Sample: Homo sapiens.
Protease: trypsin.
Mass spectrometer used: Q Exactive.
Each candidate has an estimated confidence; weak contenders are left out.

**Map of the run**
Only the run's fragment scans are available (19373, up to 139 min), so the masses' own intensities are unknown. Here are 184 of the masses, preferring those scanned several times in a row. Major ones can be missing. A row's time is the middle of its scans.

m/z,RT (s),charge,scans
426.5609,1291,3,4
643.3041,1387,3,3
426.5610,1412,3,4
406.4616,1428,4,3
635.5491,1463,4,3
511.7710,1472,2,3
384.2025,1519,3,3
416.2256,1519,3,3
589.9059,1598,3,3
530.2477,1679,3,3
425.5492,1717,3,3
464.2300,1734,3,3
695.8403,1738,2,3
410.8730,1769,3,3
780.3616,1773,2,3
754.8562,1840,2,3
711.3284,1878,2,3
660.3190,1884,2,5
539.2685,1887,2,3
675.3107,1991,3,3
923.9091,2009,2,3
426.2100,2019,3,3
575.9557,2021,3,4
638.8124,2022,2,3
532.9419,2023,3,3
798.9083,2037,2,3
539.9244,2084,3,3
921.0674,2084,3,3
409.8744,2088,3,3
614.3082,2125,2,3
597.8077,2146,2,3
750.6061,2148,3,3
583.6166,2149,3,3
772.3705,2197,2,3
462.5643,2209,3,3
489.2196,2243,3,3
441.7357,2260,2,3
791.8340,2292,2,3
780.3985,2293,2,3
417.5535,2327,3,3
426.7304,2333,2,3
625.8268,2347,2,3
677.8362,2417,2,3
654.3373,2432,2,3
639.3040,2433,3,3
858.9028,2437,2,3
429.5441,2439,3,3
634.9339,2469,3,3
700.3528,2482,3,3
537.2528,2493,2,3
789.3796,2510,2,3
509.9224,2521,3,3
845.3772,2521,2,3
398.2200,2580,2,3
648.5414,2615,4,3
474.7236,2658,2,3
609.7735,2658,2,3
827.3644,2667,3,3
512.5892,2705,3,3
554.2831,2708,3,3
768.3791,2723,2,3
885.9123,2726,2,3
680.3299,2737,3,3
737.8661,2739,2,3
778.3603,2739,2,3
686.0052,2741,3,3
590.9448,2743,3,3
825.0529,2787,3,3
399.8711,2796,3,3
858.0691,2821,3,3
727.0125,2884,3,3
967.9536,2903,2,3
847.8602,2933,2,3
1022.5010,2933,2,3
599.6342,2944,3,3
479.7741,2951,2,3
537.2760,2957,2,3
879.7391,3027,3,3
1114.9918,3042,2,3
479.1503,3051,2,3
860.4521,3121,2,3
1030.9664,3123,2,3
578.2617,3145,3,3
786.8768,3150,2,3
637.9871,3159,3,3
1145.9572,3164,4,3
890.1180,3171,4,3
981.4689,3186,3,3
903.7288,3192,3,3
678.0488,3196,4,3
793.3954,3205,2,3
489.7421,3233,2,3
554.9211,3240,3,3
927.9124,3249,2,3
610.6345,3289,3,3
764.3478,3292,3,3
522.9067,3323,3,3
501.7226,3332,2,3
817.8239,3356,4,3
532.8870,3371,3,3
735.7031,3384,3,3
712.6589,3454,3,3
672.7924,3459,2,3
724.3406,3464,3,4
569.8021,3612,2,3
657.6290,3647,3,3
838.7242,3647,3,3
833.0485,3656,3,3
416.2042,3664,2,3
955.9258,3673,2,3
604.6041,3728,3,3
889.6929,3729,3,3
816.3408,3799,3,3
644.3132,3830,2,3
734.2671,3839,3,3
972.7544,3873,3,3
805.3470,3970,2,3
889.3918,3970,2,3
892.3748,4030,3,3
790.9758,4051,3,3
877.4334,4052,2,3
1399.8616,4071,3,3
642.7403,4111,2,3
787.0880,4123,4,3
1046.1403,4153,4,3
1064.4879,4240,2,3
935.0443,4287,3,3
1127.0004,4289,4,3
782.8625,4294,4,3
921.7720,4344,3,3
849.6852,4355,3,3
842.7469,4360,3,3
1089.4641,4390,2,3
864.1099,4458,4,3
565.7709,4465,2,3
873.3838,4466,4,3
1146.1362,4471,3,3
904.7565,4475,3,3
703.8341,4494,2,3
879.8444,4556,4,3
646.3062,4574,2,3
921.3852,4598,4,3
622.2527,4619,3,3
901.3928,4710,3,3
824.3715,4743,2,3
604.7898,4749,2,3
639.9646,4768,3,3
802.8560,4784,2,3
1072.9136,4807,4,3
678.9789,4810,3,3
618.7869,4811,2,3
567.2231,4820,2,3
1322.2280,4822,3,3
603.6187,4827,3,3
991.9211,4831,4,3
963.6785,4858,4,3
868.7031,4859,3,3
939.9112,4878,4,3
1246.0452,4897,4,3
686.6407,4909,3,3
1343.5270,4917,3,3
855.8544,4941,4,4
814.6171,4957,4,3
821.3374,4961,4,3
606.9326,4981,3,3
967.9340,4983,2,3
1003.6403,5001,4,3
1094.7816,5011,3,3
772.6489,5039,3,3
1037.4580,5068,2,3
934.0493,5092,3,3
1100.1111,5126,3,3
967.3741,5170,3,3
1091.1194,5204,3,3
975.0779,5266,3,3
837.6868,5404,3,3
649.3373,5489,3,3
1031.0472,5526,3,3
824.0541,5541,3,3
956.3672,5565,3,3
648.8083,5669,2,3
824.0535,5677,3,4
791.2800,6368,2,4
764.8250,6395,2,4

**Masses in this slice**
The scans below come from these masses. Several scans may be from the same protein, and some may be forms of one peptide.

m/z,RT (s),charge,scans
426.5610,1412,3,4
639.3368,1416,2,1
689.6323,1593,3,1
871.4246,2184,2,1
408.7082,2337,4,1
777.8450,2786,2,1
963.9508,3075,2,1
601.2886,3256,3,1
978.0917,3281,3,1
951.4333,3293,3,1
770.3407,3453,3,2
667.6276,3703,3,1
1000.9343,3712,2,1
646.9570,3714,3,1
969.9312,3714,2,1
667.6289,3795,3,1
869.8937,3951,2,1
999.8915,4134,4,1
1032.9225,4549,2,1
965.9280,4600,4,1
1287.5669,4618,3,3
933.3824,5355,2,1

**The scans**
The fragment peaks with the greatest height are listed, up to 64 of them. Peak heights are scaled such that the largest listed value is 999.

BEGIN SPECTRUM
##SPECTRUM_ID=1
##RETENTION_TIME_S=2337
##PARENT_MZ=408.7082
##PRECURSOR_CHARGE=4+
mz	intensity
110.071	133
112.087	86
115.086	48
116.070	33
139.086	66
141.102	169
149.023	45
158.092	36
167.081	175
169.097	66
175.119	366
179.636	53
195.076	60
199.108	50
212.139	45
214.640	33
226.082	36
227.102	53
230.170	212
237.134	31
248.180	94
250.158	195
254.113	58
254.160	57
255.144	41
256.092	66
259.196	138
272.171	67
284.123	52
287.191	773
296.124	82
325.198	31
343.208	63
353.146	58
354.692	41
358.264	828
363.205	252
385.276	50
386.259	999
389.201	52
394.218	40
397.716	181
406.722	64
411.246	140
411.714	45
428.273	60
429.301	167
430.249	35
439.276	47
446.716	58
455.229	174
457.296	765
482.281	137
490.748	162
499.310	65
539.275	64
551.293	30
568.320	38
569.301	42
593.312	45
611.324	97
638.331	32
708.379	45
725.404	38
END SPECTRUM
Peptide: [+229.1629]-GVAPADS[+79.9663]PEAPRR
Probability correct: 99%
Protein: Ankyrin repeat and IBR domain-containing protein 1 (ANKIB1, Q9P2G1)
Peak labels: 112.087 = immonium R-NH3; 141.102 = AP-CO internal; 158.092 = y1-NH3; 169.097 = AP internal; 175.119 = y1; 199.108 = PE-CO internal; 214.640 = y3++; 227.102 = PE internal; 230.170 = intact tag; 250.158 = y4++; 254.160 = PR internal; 259.196 = a1; 284.123 = PAD internal; 287.191 = b1; 325.198 = APR internal; 354.692 = y6-NH3++; 358.264 = a2; 363.205 = y6++; 386.259 = b2; 397.716 = y7-H3PO4++; 411.246 = y3-NH3; 428.273 = y3; 429.301 = a3; 455.229 = y8-H3PO4++; 457.296 = b3; 482.281 = y4-NH3; 490.748 = y9-H3PO4++; 499.310 = y4; 539.275 = y10-H3PO4++; 551.293 = PEAPR internal; 611.324 = y5-NH3; 708.379 = y6-NH3; 725.404 = y6

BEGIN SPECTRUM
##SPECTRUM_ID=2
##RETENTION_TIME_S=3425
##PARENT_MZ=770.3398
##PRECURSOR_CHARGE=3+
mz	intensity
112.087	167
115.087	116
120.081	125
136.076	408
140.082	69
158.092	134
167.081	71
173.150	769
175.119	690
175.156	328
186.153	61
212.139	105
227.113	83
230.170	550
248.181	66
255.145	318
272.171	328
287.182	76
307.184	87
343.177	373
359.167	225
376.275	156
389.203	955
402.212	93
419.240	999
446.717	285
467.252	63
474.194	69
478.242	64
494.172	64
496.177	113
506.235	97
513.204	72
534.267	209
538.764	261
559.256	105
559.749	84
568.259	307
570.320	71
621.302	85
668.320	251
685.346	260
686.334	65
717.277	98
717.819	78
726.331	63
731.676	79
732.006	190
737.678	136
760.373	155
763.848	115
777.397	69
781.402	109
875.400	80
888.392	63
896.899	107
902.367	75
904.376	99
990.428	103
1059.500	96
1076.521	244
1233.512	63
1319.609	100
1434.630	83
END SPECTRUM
Peptide: [+229.1629]-S[+79.9663]RDDLYDQDDSRDFPR
Probability correct: 99%
Protein: Lipolysis-stimulated lipoprotein receptor (LSR, Q86X29)
Peak labels: 112.087 = immonium R-NH3; 120.081 = immonium F; 136.076 = immonium Y; 158.092 = y1-NH3; 175.119 = y1; 230.170 = intact tag; 255.145 = y2-NH3; 272.171 = y2; 343.177 = b4-H3PO4++; 359.167 = DSR internal; 389.203 = y6++; 402.212 = y3-NH3; 419.240 = y3; 446.717 = y7++; 474.194 = DDSR internal; 506.235 = SRDF internal; 534.267 = y4; 538.764 = b7-H3PO4++; 559.256 = y9-H2O++; 559.749 = y9-NH3++; 568.259 = y9++; 570.320 = b3-H3PO4; 685.346 = b4-H3PO4; 717.819 = b10-H3PO4++; 737.678 = prec-H3PO4+++; 760.373 = y6-NH3; 763.848 = y12++; 777.397 = y6; 875.400 = y7-NH3; 896.899 = b13-H3PO4++; 990.428 = y8-NH3; 1076.521 = b7-H3PO4; 1233.512 = y10-NH3; 1319.609 = b9-H3PO4; 1434.630 = b10-H3PO4

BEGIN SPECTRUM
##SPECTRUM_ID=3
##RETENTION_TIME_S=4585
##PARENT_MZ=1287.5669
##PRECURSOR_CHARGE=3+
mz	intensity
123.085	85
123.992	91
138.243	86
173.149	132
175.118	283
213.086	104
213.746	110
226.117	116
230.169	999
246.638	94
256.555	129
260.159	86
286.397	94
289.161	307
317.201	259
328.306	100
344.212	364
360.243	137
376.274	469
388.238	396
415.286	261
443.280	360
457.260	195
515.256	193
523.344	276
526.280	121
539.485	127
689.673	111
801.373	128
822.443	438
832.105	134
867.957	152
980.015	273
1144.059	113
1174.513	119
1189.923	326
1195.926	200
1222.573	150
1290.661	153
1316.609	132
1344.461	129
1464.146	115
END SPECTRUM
Peptide: [+229.1629]-SAS[+79.9663]S[+79.9663]ES[+79.9663]EAENLEAQPQSTVRPEEIPPIPENR
Probability correct: 60%
Protein: Peptidyl-prolyl cis-trans isomerase G (PPIG, Q13427), if the peptide is right
Peak labels: 175.118 = y1; 230.169 = intact tag; 289.161 = y2; 317.201 = b1; 360.243 = a2; 388.238 = b2; 457.260 = b3-H3PO4; 515.256 = y4; 822.443 = y7; 980.015 = y17++; 1290.661 = y11

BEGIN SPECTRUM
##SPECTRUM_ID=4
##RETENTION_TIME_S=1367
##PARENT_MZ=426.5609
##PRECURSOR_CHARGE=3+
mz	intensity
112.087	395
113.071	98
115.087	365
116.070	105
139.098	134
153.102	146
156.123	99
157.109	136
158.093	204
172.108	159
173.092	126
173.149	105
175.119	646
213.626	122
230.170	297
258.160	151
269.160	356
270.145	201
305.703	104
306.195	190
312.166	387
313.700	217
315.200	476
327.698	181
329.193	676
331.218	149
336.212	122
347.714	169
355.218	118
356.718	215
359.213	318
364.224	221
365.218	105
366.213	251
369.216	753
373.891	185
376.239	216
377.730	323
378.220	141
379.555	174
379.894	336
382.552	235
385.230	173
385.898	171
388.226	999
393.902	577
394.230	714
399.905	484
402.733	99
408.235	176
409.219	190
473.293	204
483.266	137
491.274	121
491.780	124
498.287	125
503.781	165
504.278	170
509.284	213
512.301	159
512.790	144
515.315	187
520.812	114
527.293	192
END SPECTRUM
Peptide: [+229.1629]-ERRT[+79.9663]PPGR
Probability correct: 99%
Protein: Peptidyl-prolyl cis-trans isomerase G (PPIG, Q13427)
Peak labels: 112.087 = immonium R-NH3; 157.109 = y1-H2O; 158.093 = y1-NH3; 175.119 = y1; 213.626 = y4++; 230.170 = intact tag; 258.160 = b2++; 312.166 = y3-NH3; 327.698 = b3-NH3++; 329.193 = y3; 331.218 = a1; 336.212 = b3++; 359.213 = b1; 377.730 = b4-H3PO4++; 393.902 = prec-H3PO4+++; 408.235 = y4-H2O; 409.219 = y4-NH3; 498.287 = b2-NH3; 509.284 = y5-H3PO4; 515.315 = b2

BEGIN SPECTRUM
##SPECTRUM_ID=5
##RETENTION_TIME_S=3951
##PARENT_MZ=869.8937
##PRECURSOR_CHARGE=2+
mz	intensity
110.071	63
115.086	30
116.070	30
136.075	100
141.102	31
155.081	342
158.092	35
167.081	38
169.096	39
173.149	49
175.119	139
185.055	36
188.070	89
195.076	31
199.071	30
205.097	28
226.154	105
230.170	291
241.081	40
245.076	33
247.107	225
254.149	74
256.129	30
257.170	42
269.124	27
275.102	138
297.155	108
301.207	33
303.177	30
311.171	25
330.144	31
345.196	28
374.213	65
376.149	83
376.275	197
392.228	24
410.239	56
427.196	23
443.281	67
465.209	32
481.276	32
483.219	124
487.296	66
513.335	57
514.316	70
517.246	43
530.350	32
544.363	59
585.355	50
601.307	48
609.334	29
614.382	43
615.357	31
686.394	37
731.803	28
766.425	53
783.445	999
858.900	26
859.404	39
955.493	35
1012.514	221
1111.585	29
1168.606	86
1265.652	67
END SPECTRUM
Peptide: [+42.0106]-SYT[+79.9663]PGVGGDPAQLAQR
Probability correct: 65%
Lower-ranked matches: [+42.0106]-S[+79.9663]YTPGVGGDPAQLAQR (35%)
Too few site-determining ions to place the modification firmly.
Protein: Syntaxin-7 (STX7, O15400)
Peak labels for the first candidate: 136.075 = immonium Y; 141.102 = PA-CO internal; 155.081 = PG internal; 158.092 = y1-NH3; 169.096 = PA internal; 175.119 = y1; 254.149 = PGV internal; 275.102 = b2-H2O; 297.155 = PAQ internal; 303.177 = y2; 311.171 = PGVG internal; 374.213 = y3; 376.149 = b3-H3PO4; 410.239 = PAQL internal; 481.276 = PAQLA internal; 483.219 = PGVGGD internal; 487.296 = y4; 609.334 = PAQLAQ internal; 615.357 = y5; 686.394 = y6; 766.425 = y7-NH3; 783.445 = y7; 955.493 = y9; 1012.514 = y10; 1111.585 = y11; 1168.606 = y12; 1265.652 = y13

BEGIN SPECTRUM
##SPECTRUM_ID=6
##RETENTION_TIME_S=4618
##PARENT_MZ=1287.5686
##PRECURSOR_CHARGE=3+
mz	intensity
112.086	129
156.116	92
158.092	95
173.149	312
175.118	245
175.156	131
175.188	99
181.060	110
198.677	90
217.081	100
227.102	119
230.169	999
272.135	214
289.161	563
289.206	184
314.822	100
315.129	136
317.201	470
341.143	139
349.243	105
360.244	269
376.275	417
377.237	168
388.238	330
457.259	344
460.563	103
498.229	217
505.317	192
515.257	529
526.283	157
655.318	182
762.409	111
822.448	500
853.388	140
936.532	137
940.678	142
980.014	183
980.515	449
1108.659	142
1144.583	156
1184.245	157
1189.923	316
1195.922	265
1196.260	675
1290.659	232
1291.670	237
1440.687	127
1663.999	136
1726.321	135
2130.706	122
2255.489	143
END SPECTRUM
Peptide: [+229.1629]-SAS[+79.9663]S[+79.9663]ES[+79.9663]EAENLEAQPQSTVRPEEIPPIPENR
Probability correct: 70%
Protein: Peptidyl-prolyl cis-trans isomerase G (PPIG, Q13427), if the peptide is right
Peak labels: 112.086 = immonium R-NH3; 158.092 = y1-NH3; 175.118 = y1; 230.169 = intact tag; 272.135 = y2-NH3; 289.161 = y2; 289.206 = a1; 315.129 = AEN internal; 317.201 = b1; 341.143 = PEN internal; 360.244 = a2; 388.238 = b2; 457.259 = b3-H3PO4; 498.229 = y4-NH3; 515.257 = y4; 822.448 = y7; 980.014 = y17++; 1290.659 = y11; 1291.670 = y11 isotope

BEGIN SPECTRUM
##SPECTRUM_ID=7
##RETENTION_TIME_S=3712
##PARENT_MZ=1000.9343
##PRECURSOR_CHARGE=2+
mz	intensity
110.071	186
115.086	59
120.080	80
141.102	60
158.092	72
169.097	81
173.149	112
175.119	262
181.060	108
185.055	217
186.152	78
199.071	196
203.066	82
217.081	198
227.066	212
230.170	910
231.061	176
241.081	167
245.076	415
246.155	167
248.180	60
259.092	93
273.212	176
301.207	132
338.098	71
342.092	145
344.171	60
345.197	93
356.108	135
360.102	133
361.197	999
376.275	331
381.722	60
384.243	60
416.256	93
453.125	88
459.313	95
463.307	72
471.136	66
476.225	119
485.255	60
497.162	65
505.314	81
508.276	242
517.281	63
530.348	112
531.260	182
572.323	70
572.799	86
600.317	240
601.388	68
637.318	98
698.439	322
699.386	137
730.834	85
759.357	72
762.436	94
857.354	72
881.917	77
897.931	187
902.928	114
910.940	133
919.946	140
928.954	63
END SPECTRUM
Peptide: [+229.1629]-AM[+15.9949]S[+79.9663]EVTSLHEDDWR
Probability correct: 55%
Lower-ranked matches: [+229.1629]-AM[+15.9949]SEVT[+79.9663]SLHEDDWR (20%); [+229.1629]-AM[+15.9949]SEVTS[+79.9663]LHEDDWR (15%)
Too few site-determining ions to place the modification firmly.
Protein: Lipolysis-stimulated lipoprotein receptor (LSR, Q86X29)
Peak labels for the first candidate: 110.071 = immonium H; 158.092 = y1-NH3; 175.119 = y1; 230.170 = intact tag; 273.212 = a1; 301.207 = b1; 342.092 = EDD-H2O internal; 344.171 = y2-NH3; 360.102 = EDD internal; 361.197 = y2; 384.243 = b2-CH4SO; 476.225 = y3; 497.162 = S[+79.9663]EVT internal; 857.354 = y6

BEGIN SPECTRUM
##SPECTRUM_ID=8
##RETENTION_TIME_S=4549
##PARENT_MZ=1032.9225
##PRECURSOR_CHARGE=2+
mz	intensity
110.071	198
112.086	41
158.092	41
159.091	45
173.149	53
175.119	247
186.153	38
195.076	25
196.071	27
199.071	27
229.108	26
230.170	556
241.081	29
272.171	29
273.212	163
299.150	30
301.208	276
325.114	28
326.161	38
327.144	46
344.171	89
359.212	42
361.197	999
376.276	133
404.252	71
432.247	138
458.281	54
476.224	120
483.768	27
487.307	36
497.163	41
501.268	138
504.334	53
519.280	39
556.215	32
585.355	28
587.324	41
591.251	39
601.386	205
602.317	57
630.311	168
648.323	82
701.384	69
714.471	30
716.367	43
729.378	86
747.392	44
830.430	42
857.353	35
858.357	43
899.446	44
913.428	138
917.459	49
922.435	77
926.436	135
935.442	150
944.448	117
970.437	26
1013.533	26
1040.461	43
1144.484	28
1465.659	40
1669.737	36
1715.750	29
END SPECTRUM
Peptide: [+229.1629]-AMSEVT[+79.9663]S[+79.9663]LHEDDWR
Probability correct: 98%
Protein: Lipolysis-stimulated lipoprotein receptor (LSR, Q86X29)
Peak labels: 110.071 = immonium H; 112.086 = immonium R-NH3; 158.092 = y1-NH3; 159.091 = immonium W; 175.119 = y1; 230.170 = intact tag; 273.212 = a1; 301.208 = b1; 344.171 = y2-NH3; 361.197 = y2; 404.252 = a2; 432.247 = b2; 476.224 = y3; 497.163 = SEVT[+79.9663] internal; 501.268 = b3-H2O; 519.280 = b3; 591.251 = y4; 630.311 = b4-H2O; 648.323 = b4; 729.378 = b5-H2O; 747.392 = b5; 830.430 = b6-H3PO4; 857.353 = y6; 970.437 = y7

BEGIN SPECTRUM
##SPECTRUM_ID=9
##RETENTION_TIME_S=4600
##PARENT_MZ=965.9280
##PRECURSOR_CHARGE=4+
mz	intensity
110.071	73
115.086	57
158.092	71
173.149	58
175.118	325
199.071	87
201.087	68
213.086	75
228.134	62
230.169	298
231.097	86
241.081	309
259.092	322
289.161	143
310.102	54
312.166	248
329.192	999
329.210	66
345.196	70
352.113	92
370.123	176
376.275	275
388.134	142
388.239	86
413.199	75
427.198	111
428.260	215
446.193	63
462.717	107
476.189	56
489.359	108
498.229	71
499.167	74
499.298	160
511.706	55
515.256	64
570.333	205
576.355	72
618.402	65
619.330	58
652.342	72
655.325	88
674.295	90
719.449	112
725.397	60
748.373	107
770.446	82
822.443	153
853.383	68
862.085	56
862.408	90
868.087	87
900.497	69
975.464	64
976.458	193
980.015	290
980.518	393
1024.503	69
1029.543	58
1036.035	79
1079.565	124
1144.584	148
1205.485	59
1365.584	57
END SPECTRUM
Peptide: [+229.1629]-SAS[+79.9663]S[+79.9663]ES[+79.9663]EAENLEAQPQSTVRPEEIPPIPENR
Probability correct: 75%
Protein: Peptidyl-prolyl cis-trans isomerase G (PPIG, Q13427), if the peptide is right
Peak labels: 158.092 = y1-NH3; 175.118 = y1; 230.169 = intact tag; 289.161 = y2; 388.239 = b2; 498.229 = y4-NH3; 515.256 = y4; 725.397 = y6; 822.443 = y7; 980.015 = y17++; 980.518 = y17++ isotope; 1079.565 = y19++

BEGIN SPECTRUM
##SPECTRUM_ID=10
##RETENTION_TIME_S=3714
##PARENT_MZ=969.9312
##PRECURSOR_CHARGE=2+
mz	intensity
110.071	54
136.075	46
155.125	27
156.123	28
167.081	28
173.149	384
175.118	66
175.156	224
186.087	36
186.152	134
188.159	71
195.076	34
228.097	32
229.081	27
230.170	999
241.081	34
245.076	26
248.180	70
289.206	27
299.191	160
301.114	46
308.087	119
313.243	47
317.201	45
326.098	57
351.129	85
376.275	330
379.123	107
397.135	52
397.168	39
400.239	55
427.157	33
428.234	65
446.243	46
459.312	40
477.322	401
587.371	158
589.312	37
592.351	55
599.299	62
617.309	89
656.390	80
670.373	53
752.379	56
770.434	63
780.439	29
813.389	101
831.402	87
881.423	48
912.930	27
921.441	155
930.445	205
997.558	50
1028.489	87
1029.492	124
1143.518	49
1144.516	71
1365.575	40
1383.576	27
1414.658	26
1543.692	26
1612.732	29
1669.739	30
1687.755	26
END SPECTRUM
Peptide: [+229.1629]-S[+79.9663]EGNVDFEC[+57.0215]DTK[+229.1629]
Probability correct: 99%
Protein: Deoxynucleotidyltransferase terminal-interacting protein 2 (DNTTIP2, Q5QJE6)
Peak labels: 230.170 = intact tag; 301.114 = EGN internal; 376.275 = y1; 397.168 = b1; 428.234 = b2-H3PO4; 459.312 = y2-H2O; 477.322 = y2; 592.351 = y3; 599.299 = b4-H3PO4; 752.379 = y4; 813.389 = b6-H3PO4; 881.423 = y5; 1028.489 = y6; 1143.518 = y7

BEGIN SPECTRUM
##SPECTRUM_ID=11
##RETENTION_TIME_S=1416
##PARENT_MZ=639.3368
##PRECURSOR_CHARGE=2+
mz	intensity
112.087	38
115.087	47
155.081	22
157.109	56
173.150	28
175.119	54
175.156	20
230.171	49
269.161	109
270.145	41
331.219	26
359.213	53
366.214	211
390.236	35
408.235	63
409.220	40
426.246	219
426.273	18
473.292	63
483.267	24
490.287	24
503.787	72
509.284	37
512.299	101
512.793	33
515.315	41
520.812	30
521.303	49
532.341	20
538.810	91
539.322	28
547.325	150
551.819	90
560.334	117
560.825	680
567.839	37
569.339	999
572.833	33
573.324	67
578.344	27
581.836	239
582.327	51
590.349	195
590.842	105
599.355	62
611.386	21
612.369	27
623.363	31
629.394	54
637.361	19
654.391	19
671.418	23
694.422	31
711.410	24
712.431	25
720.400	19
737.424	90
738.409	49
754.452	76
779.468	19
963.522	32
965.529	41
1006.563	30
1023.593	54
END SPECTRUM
Same neutral mass as scan 4, at another charge. Recurring here: scan 4's b1, b2 and y1.
Peptide: [+229.1629]-ERRT[+79.9663]PPGR
Probability correct: 90%
Protein: Peptidyl-prolyl cis-trans isomerase G (PPIG, Q13427)
Peak labels: 112.087 = immonium R-NH3; 157.109 = y1-H2O; 175.119 = y1; 230.171 = intact tag; 331.219 = a1; 359.213 = b1; 408.235 = y4-H2O; 409.220 = y4-NH3; 426.246 = y4; 509.284 = y5-H3PO4; 515.315 = b2; 590.349 = prec-H3PO4++; 654.391 = b3-NH3; 671.418 = b3; 754.452 = b4-H3PO4

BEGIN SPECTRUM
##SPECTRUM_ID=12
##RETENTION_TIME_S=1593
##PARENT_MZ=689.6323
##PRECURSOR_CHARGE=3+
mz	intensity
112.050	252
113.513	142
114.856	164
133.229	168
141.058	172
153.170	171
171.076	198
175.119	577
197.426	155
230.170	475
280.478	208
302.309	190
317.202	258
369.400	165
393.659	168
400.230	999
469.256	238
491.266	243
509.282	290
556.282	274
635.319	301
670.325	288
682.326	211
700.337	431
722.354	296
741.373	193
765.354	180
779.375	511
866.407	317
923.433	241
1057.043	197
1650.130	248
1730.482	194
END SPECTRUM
Peptide: [+229.1629]-SSSSGSGSGSTSAGSSS[+79.9663]PGAR
Probability correct: 95%
Protein: Aspartyl/asparaginyl beta-hydroxylase (ASPH, Q12797)
Peak labels: 175.119 = y1; 230.170 = intact tag; 317.202 = b1; 400.230 = y4; 469.256 = y5-H3PO4; 491.266 = b3; 556.282 = y6-H3PO4; 635.319 = b5; 700.337 = y8-H3PO4; 722.354 = b6; 779.375 = b7; 866.407 = b8; 923.433 = b9

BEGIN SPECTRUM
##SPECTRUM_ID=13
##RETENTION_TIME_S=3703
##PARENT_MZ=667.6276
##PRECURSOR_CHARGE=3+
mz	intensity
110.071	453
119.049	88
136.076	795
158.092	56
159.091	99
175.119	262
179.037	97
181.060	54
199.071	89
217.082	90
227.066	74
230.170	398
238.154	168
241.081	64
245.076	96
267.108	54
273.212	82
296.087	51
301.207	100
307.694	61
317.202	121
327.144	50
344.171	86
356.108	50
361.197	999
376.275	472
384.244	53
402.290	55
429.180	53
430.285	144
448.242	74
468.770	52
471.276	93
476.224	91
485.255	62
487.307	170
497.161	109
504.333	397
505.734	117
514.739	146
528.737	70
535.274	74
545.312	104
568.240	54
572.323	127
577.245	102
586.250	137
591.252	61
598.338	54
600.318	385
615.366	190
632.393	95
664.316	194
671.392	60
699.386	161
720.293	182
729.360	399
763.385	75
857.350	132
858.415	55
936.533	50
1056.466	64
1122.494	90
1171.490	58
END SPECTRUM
Against scan 8, this peptide measures about 63.97 Da lighter. Recurring here: scan 8's b1, y1, y2, y3, y4 and y6.
Peptide: [+229.1629]-AM[+15.9949]SEVTS[+79.9663]LHEDDWR
Probability correct: 65%
Lower-ranked matches: [+229.1629]-AM[+15.9949]SEVT[+79.9663]SLHEDDWR (35%)
Too few site-determining ions to place the modification firmly.
Protein: Lipolysis-stimulated lipoprotein receptor (LSR, Q86X29)
Peak labels for the first candidate: 110.071 = immonium H; 158.092 = y1-NH3; 159.091 = immonium W; 175.119 = y1; 230.170 = intact tag; 273.212 = a1; 301.207 = b1; 344.171 = y2-NH3; 361.197 = y2; 384.244 = b2-CH4SO; 429.180 = y6++; 448.242 = b2; 471.276 = b3-CH4SO; 476.224 = y3; 497.161 = EVTS[+79.9663] internal; 535.274 = b3; 591.252 = y4; 600.318 = b4-CH4SO; 664.316 = b4; 699.386 = b5-CH4SO; 720.293 = y5; 763.385 = b5; 857.350 = y6

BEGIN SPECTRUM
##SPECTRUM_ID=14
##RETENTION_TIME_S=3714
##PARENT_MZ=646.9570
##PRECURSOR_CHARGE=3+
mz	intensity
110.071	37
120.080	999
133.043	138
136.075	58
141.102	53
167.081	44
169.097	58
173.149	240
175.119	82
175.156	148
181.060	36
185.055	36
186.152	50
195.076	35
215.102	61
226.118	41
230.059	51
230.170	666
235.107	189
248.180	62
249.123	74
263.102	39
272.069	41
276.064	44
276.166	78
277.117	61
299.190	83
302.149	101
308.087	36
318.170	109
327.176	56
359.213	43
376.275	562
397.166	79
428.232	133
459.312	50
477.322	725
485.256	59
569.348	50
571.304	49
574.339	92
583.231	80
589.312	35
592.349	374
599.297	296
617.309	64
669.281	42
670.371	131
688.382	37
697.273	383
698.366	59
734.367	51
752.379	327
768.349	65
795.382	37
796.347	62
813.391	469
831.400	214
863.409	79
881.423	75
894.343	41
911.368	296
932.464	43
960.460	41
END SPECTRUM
The same neutral mass as scan 10, in a different charge state and at about the same time. Shared peaks include that scan's b1, y1, y2, y3, y4 and y5.
Peptide: [+229.1629]-S[+79.9663]EGNVDFEC[+57.0215]DTK[+229.1629]
Probability correct: 99%
Protein: Deoxynucleotidyltransferase terminal-interacting protein 2 (DNTTIP2, Q5QJE6)
Peak labels: 120.080 = immonium F; 133.043 = immonium C(cam); 215.102 = VD internal; 230.170 = intact tag; 235.107 = DF-CO internal; 249.123 = FE-CO internal; 263.102 = DF internal; 276.064 = C[+57.0215]D internal; 277.117 = FE internal; 376.275 = y1; 397.166 = b1; 428.232 = b2-H3PO4; 459.312 = y2-H2O; 477.322 = y2; 485.256 = b3-H3PO4; 574.339 = y3-H2O; 583.231 = b3; 592.349 = y3; 599.297 = b4-H3PO4; 669.281 = a4; 697.273 = b4; 698.366 = b5-H3PO4; 734.367 = y4-H2O; 752.379 = y4; 768.349 = a5; 796.347 = b5; 813.391 = b6-H3PO4; 863.409 = y5-H2O; 881.423 = y5; 894.343 = b6-NH3; 911.368 = b6; 960.460 = b7-H3PO4

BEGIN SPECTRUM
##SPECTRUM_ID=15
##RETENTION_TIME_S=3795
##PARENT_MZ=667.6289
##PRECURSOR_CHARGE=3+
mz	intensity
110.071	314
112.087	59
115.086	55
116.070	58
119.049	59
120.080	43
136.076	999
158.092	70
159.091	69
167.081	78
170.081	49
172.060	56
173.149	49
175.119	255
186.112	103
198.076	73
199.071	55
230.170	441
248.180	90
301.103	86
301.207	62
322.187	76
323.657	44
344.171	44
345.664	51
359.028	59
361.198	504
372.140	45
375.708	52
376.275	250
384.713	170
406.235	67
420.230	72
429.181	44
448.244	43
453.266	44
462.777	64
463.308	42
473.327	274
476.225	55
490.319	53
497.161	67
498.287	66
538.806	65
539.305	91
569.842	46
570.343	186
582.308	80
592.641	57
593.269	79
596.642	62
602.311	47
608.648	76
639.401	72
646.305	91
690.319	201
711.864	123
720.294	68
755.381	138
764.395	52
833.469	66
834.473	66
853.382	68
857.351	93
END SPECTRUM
Relative to scan 8, the neutral mass is about 63.97 Da lighter. Recurring here: that scan's b1, y1, y2, y3 and y6.
Peptide: [+229.1629]-AM[+15.9949]S[+79.9663]EVTSLHEDDWR
Probability correct: 80%
Lower-ranked matches: [+229.1629]-AM[+15.9949]SEVTS[+79.9663]LHEDDWR (10%); [+229.1629]-AM[+15.9949]SEVT[+79.9663]SLHEDDWR (5%)
Too few site-determining ions to place the modification firmly.
Protein: Lipolysis-stimulated lipoprotein receptor (LSR, Q86X29)
Peak labels for the first candidate: 110.071 = immonium H; 112.087 = immonium R-NH3; 158.092 = y1-NH3; 159.091 = immonium W; 175.119 = y1; 230.170 = intact tag; 301.207 = b1; 344.171 = y2-NH3; 361.198 = y2; 429.181 = y6++; 448.244 = b2; 476.225 = y3; 497.161 = S[+79.9663]EVT internal; 646.305 = b4-H3PO4; 720.294 = y5; 857.351 = y6

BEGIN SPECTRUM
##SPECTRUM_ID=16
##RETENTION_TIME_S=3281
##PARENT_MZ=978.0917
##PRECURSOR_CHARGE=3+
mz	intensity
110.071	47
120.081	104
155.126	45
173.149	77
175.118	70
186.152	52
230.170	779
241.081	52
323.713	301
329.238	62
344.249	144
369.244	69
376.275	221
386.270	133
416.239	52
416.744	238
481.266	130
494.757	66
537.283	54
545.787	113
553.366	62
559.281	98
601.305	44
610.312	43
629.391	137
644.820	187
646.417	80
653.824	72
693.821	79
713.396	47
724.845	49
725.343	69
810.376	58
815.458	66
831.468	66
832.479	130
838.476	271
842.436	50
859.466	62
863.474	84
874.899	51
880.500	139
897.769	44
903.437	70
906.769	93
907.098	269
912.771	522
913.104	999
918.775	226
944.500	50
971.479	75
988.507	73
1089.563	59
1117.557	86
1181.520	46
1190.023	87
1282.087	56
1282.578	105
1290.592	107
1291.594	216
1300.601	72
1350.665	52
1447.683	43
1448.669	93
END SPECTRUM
Peptide: [+229.1629]-RIAC[+57.0215]EEEFS[+79.9663]DS[+79.9663]EEEGEGGRK[+229.1629]
Probability correct: 99%
Protein: Histone deacetylase 1 (HDAC1, Q13547)
Peak labels: 120.081 = immonium F; 230.170 = intact tag; 323.713 = y4++; 376.275 = y1; 386.270 = b1; 416.744 = y6++; 481.266 = y7++; 494.757 = b6++; 545.787 = y8++; 553.366 = b3-NH3; 559.281 = b7++; 601.305 = y9-H2O++; 610.312 = y9++; 629.391 = y4-NH3; 644.820 = y10-H3PO4++; 646.417 = y4; 713.396 = b4-NH3; 815.458 = y6-NH3; 831.468 = a5; 832.479 = y6; 842.436 = b5-NH3; 859.466 = b5; 944.500 = y7-NH3; 971.479 = b6-NH3; 988.507 = b6; 1117.557 = b7; 1448.669 = b10-H3PO4

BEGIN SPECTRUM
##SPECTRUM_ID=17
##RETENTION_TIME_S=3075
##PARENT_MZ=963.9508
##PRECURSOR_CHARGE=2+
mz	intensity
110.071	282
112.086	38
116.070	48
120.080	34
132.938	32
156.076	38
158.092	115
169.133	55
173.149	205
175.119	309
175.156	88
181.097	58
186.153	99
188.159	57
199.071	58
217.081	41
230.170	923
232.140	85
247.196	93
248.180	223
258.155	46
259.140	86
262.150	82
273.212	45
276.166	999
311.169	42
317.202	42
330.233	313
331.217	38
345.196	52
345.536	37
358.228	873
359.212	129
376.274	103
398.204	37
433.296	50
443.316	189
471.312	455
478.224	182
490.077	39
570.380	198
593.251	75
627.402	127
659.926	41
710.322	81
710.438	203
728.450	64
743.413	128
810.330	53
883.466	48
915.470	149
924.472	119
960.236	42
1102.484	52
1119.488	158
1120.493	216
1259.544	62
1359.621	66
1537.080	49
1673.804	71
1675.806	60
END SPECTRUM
Peptide: [+229.1629]-QIVGT[+79.9663]PVNSEDSDTR
Probability correct: 95%
Protein: Deoxynucleotidyltransferase terminal-interacting protein 2 (DNTTIP2, Q5QJE6)
Peak labels: 112.086 = immonium R-NH3; 158.092 = y1-NH3; 175.119 = y1; 199.071 = SE-H2O internal; 217.081 = SE internal; 230.170 = intact tag; 258.155 = y2-H2O; 259.140 = y2-NH3; 276.166 = y2; 311.169 = PVN internal; 330.233 = a1; 358.228 = b1; 398.204 = PVNS internal; 443.316 = a2; 471.312 = b2; 478.224 = y4; 570.380 = b3; 593.251 = y5; 627.402 = b4; 710.438 = b5-H3PO4; 1119.488 = y10; 1120.493 = y10 isotope; 1259.544 = y12-H3PO4

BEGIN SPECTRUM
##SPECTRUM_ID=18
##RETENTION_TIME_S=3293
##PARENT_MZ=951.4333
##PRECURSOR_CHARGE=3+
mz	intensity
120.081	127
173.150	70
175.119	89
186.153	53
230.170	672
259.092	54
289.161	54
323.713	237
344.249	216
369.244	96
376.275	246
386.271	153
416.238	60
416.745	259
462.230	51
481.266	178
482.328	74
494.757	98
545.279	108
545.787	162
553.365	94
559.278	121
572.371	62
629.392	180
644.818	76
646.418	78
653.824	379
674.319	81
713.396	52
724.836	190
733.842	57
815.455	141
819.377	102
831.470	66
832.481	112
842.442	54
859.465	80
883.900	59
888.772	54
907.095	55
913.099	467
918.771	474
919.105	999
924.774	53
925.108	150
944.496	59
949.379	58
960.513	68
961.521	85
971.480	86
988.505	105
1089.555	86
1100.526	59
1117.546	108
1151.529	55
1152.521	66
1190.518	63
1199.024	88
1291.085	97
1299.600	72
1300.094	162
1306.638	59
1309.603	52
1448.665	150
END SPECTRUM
Compared with scan 16, the neutral mass is about 79.98 Da lighter. Shared peaks include scan 16's b7++, y1, y4, y4++, y6, y6++, y7++ and y8++.
Peptide: [+229.1629]-RIAC[+57.0215]EEEFS[+79.9663]DSEEEGEGGRK[+229.1629]
Probability correct: 95%
Protein: Histone deacetylase 1 (HDAC1, Q13547)
Peak labels: 120.081 = immonium F; 230.170 = intact tag; 259.092 = EE internal; 323.713 = y4++; 376.275 = y1; 386.271 = b1; 416.745 = y6++; 481.266 = y7++; 482.328 = b2-NH3; 494.757 = b6++; 545.787 = y8++; 553.365 = b3-NH3; 559.278 = b7++; 572.371 = y3-NH3; 629.392 = y4-NH3; 644.818 = y10-H2O++; 646.418 = y4; 653.824 = y10++; 713.396 = b4-NH3; 724.836 = b10-H3PO4++; 815.455 = y6-NH3; 819.377 = y13-H3PO4++; 831.470 = a5; 832.481 = y6; 842.442 = b5-NH3; 859.465 = b5; 883.900 = y14-H3PO4++; 918.771 = prec-H3PO4+++; 919.105 = prec-H3PO4+++ isotope; 944.496 = y7-NH3; 960.513 = a6; 961.521 = y7; 971.480 = b6-NH3; 988.505 = b6; 1089.555 = a7; 1100.526 = b7-NH3; 1117.546 = b7; 1306.638 = y10; 1448.665 = b10-H3PO4

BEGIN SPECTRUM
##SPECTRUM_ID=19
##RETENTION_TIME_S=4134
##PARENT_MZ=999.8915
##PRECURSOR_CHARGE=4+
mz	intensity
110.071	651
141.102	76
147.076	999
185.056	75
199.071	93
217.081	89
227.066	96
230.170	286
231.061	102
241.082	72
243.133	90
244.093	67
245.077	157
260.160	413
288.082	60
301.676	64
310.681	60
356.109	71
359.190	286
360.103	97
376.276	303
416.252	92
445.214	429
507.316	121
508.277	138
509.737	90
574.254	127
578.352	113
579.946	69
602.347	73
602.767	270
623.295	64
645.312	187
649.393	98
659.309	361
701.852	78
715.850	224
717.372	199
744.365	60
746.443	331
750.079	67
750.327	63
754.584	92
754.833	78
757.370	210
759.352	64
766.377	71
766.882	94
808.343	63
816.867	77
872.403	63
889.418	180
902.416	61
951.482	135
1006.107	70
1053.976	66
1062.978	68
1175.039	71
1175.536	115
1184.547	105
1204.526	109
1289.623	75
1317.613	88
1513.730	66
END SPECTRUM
Peptide: [+229.1629]-TRDDGDEEGLLTHS[+79.9663]EEELEHS[+79.9663]QDT[+79.9663]DADDGALQ
Probability correct: 35%
Lower-ranked matches: [+229.1629]-TRDDGDEEGLLT[+79.9663]HSEEELEHS[+79.9663]QDT[+79.9663]DADDGALQ (35%); [+229.1629]-TRDDGDEEGLLT[+79.9663]HS[+79.9663]EEELEHS[+79.9663]QDTDADDGALQ (5%)
Too few site-determining ions to place the modification firmly.
Protein: Isoform 1 of RNA-binding protein Raly (RALY, Q9UKM9-2) (or a close relative), if the peptide is right
Peak labels for the first candidate: 110.071 = immonium H; 147.076 = y1; 217.081 = DE-CO internal; 227.066 = DE-H2O internal; 230.170 = intact tag; 231.061 = DD internal; 243.133 = y2-NH3; 244.093 = QD internal; 245.077 = DE internal; 260.160 = y2; 288.082 = DDG internal; 301.676 = b3++; 359.190 = b4++; 445.214 = b6++; 509.737 = b7++; 574.254 = b8++; 602.347 = b3; 602.767 = b9++; 659.309 = b10++; 715.850 = b11++; 717.372 = b4; 757.370 = b5-NH3; 766.377 = b12++; 766.882 = b12++ isotope; 889.418 = b6; 1062.978 = b17-H3PO4++; 1204.526 = b9; 1289.623 = a10; 1317.613 = b10; 1513.730 = b12-H2O

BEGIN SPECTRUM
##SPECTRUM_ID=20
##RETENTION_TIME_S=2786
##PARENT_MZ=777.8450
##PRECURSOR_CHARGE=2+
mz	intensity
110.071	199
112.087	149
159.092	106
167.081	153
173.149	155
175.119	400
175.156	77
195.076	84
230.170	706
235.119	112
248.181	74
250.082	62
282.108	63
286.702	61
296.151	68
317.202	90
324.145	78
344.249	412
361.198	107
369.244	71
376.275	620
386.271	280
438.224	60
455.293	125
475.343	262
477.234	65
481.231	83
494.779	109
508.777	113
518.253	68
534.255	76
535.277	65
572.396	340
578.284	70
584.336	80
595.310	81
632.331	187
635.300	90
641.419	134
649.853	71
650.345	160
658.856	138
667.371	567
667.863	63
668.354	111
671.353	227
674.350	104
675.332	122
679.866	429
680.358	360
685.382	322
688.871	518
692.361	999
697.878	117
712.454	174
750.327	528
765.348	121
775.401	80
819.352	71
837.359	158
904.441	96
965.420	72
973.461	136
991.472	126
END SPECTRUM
Peptide: [+229.1629]-RS[+79.9663]ET[+79.9663]PPHWR
Probability correct: 99%
Protein: Peptidyl-prolyl cis-trans isomerase G (PPIG, Q13427)
Peak labels: 110.071 = immonium H; 112.087 = immonium R-NH3; 159.092 = immonium W; 175.119 = y1; 230.170 = intact tag; 361.198 = y2; 386.271 = b1; 455.293 = b2-H3PO4; 481.231 = y3-NH3; 518.253 = PPHW internal; 578.284 = y4-NH3; 584.336 = b3-H3PO4; 595.310 = y4; 675.332 = y5-NH3; 692.361 = y5; 765.348 = b4-H3PO4; 775.401 = y6-H3PO4; 904.441 = y7-H3PO4

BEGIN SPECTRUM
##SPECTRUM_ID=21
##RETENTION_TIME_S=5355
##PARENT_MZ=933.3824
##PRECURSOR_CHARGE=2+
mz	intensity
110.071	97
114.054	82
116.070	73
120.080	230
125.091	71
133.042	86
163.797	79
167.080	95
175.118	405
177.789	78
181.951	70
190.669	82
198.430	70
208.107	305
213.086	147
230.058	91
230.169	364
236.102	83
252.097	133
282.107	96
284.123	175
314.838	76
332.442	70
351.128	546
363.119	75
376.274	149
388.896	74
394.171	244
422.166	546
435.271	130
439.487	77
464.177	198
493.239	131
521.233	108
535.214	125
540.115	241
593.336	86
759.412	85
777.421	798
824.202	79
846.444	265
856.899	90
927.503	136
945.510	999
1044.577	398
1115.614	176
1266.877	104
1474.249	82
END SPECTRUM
Peptide: [+42.0106]-AC[+57.0215]S[+79.9663]PDAVVS[+79.9663]PSSAFLR
Probability correct: 99%
Protein: Isoform 2 of Phosphorylase b kinase regulatory subunit beta (PHKB, Q93100-2)
Peak labels: 114.054 = b1; 120.080 = immonium F; 133.042 = immonium C(cam); 175.118 = y1; 213.086 = PD internal; 284.123 = PDA internal; 435.271 = y3; 540.115 = C[+57.0215]S[+79.9663]PD internal; 593.336 = y5; 759.412 = y7-H2O; 777.421 = y7; 846.444 = y8-H3PO4; 945.510 = y9-H3PO4; 1044.577 = y10-H3PO4; 1115.614 = y11-H3PO4

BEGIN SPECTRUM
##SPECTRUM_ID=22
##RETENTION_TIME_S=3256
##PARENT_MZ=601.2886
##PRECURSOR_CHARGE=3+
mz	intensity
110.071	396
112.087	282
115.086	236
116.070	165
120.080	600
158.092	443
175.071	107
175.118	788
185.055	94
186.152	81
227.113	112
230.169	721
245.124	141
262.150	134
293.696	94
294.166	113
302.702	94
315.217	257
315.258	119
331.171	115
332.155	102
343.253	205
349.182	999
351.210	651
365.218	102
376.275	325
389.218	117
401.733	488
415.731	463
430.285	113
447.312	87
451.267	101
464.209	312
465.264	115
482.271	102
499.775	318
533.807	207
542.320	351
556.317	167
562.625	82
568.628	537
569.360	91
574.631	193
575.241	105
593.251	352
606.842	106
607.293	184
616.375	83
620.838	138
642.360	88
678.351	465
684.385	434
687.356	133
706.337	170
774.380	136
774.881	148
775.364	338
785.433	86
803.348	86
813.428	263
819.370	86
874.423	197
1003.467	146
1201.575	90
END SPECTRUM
Peptide: [+229.1629]-ISRDEVS[+79.9663]LEDSSR
Probability correct: 99%
Protein: Stromal interaction molecule 2 (STIM2, Q9P246)
Peak labels: 112.087 = immonium R-NH3; 158.092 = y1-NH3; 175.071 = SS internal; 175.118 = y1; 230.169 = intact tag; 245.124 = y2-NH3; 262.150 = y2; 293.696 = b3++; 315.258 = a1; 331.171 = y3-H2O; 332.155 = y3-NH3; 343.253 = b1; 349.182 = y3; 351.210 = b4++; 415.731 = b5++; 430.285 = b2; 464.209 = y4; 465.264 = b6++; 499.775 = b7-H3PO4++; 556.317 = b8-H3PO4++; 568.628 = prec-H3PO4+++; 569.360 = b3-NH3; 575.241 = y5-H2O; 593.251 = y5; 620.838 = b9-H3PO4++; 678.351 = b10-H3PO4++; 684.385 = b4-NH3; 706.337 = y6; 813.428 = b5-NH3; 874.423 = y8-H3PO4; 1003.467 = y9-H3PO4

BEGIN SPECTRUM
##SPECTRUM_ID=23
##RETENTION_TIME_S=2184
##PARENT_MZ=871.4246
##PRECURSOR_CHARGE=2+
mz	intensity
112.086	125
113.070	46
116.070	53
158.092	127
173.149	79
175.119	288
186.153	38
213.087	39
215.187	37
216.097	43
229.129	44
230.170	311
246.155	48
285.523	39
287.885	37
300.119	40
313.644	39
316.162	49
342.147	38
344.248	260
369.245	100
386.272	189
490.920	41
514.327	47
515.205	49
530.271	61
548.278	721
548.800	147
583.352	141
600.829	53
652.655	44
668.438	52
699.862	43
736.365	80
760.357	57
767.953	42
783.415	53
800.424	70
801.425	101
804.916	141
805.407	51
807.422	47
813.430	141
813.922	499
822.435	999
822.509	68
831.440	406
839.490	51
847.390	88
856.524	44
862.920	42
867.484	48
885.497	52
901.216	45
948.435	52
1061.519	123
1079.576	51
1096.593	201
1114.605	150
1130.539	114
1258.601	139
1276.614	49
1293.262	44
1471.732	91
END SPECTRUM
Peptide: [+229.1629]-RQS[+79.9663]LTSPDSQSAR
Probability correct: 99%
Protein: Probable E3 ubiquitin-protein ligase HERC1 (HERC1, Q15751)
Peak labels: 112.086 = immonium R-NH3; 158.092 = y1-NH3; 175.119 = y1; 213.087 = PD internal; 216.097 = SQ internal; 229.129 = y2-NH3; 230.170 = intact tag; 246.155 = y2; 300.119 = SPD internal; 316.162 = y3-NH3; 386.272 = b1; 514.327 = b2; 515.205 = PDSQS internal; 530.271 = y5-H2O; 548.278 = y5; 548.800 = b8-H3PO4++; 583.352 = b3-H3PO4; 699.862 = b11-H3PO4++; 760.357 = y7; 822.435 = prec-H3PO4++; 847.390 = y8; 948.435 = y9; 1061.519 = y10; 1096.593 = b8-H3PO4; 1130.539 = y11-H3PO4; 1258.601 = y12-H3PO4

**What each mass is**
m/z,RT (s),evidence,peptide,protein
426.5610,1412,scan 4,[+229.1629]-ERRT[+79.9663]PPGR,PPIG
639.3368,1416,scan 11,[+229.1629]-ERRT[+79.9663]PPGR,PPIG
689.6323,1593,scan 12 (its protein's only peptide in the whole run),[+229.1629]-SSSSGSGSGSTSAGSSS[+79.9663]PGAR,ASPH (rests on one peptide)
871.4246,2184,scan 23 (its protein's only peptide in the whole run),[+229.1629]-RQS[+79.9663]LTSPDSQSAR,HERC1 (rests on one peptide)
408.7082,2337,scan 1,[+229.1629]-GVAPADS[+79.9663]PEAPRR,ANKIB1
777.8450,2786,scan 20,[+229.1629]-RS[+79.9663]ET[+79.9663]PPHWR,PPIG
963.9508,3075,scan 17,[+229.1629]-QIVGT[+79.9663]PVNSEDSDTR,DNTTIP2
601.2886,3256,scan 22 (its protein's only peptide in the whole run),[+229.1629]-ISRDEVS[+79.9663]LEDSSR,STIM2 (rests on one peptide)
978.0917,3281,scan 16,[+229.1629]-RIAC[+57.0215]EEEFS[+79.9663]DS[+79.9663]EEEGEGGRK[+229.1629],HDAC1
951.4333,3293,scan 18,[+229.1629]-RIAC[+57.0215]EEEFS[+79.9663]DSEEEGEGGRK[+229.1629],HDAC1
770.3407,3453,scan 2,[+229.1629]-S[+79.9663]RDDLYDQDDSRDFPR,LSR
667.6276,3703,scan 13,[+229.1629]-AM[+15.9949]SEVTS[+79.9663]LHEDDWR (site uncertain),LSR
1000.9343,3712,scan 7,[+229.1629]-AM[+15.9949]S[+79.9663]EVTSLHEDDWR (site uncertain),LSR
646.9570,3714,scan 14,[+229.1629]-S[+79.9663]EGNVDFEC[+57.0215]DTK[+229.1629],DNTTIP2
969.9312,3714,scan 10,[+229.1629]-S[+79.9663]EGNVDFEC[+57.0215]DTK[+229.1629],DNTTIP2
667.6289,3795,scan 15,[+229.1629]-AM[+15.9949]S[+79.9663]EVTSLHEDDWR (site uncertain),LSR
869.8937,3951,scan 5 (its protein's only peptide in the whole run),[+42.0106]-SYT[+79.9663]PGVGGDPAQLAQR (site uncertain),STX7 (rests on one peptide)
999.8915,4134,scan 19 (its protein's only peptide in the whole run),[+229.1629]-TRDDGDEEGLLTHS[+79.9663]EEELEHS[+79.9663]QDT[+79.9663]DADDGALQ (only a guess),"RALY (or a close relative), if the peptide is right (rests on one peptide)"
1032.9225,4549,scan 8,[+229.1629]-AMSEVT[+79.9663]S[+79.9663]LHEDDWR,LSR
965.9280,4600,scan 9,[+229.1629]-SAS[+79.9663]S[+79.9663]ES[+79.9663]EAENLEAQPQSTVRPEEIPPIPENR (uncertain),"PPIG, if the peptide is right"
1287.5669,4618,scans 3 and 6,[+229.1629]-SAS[+79.9663]S[+79.9663]ES[+79.9663]EAENLEAQPQSTVRPEEIPPIPENR (uncertain),"PPIG, if the peptide is right"
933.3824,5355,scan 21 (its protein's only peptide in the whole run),[+42.0106]-AC[+57.0215]S[+79.9663]PDAVVS[+79.9663]PSSAFLR,PHKB (rests on one peptide)

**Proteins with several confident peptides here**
- Scans 2, 7, 8, 13 and 15: 2 peptides of Lipolysis-stimulated lipoprotein receptor (LSR, Q86X29). These scans cover residues 430-443 and 530-545 of its 649 residues.
- Scans 4, 11 and 20: 2 peptides of Peptidyl-prolyl cis-trans isomerase G (PPIG, Q13427). These scans cover residues 355-363 and 608-615 of its 754 residues. Scans 3, 6 and 9 may belong here too.
- Scans 10, 14 and 17: 2 peptides of Deoxynucleotidyltransferase terminal-interacting protein 2 (DNTTIP2, Q5QJE6). These scans cover residues 228-242 and 414-425 of its 756 residues.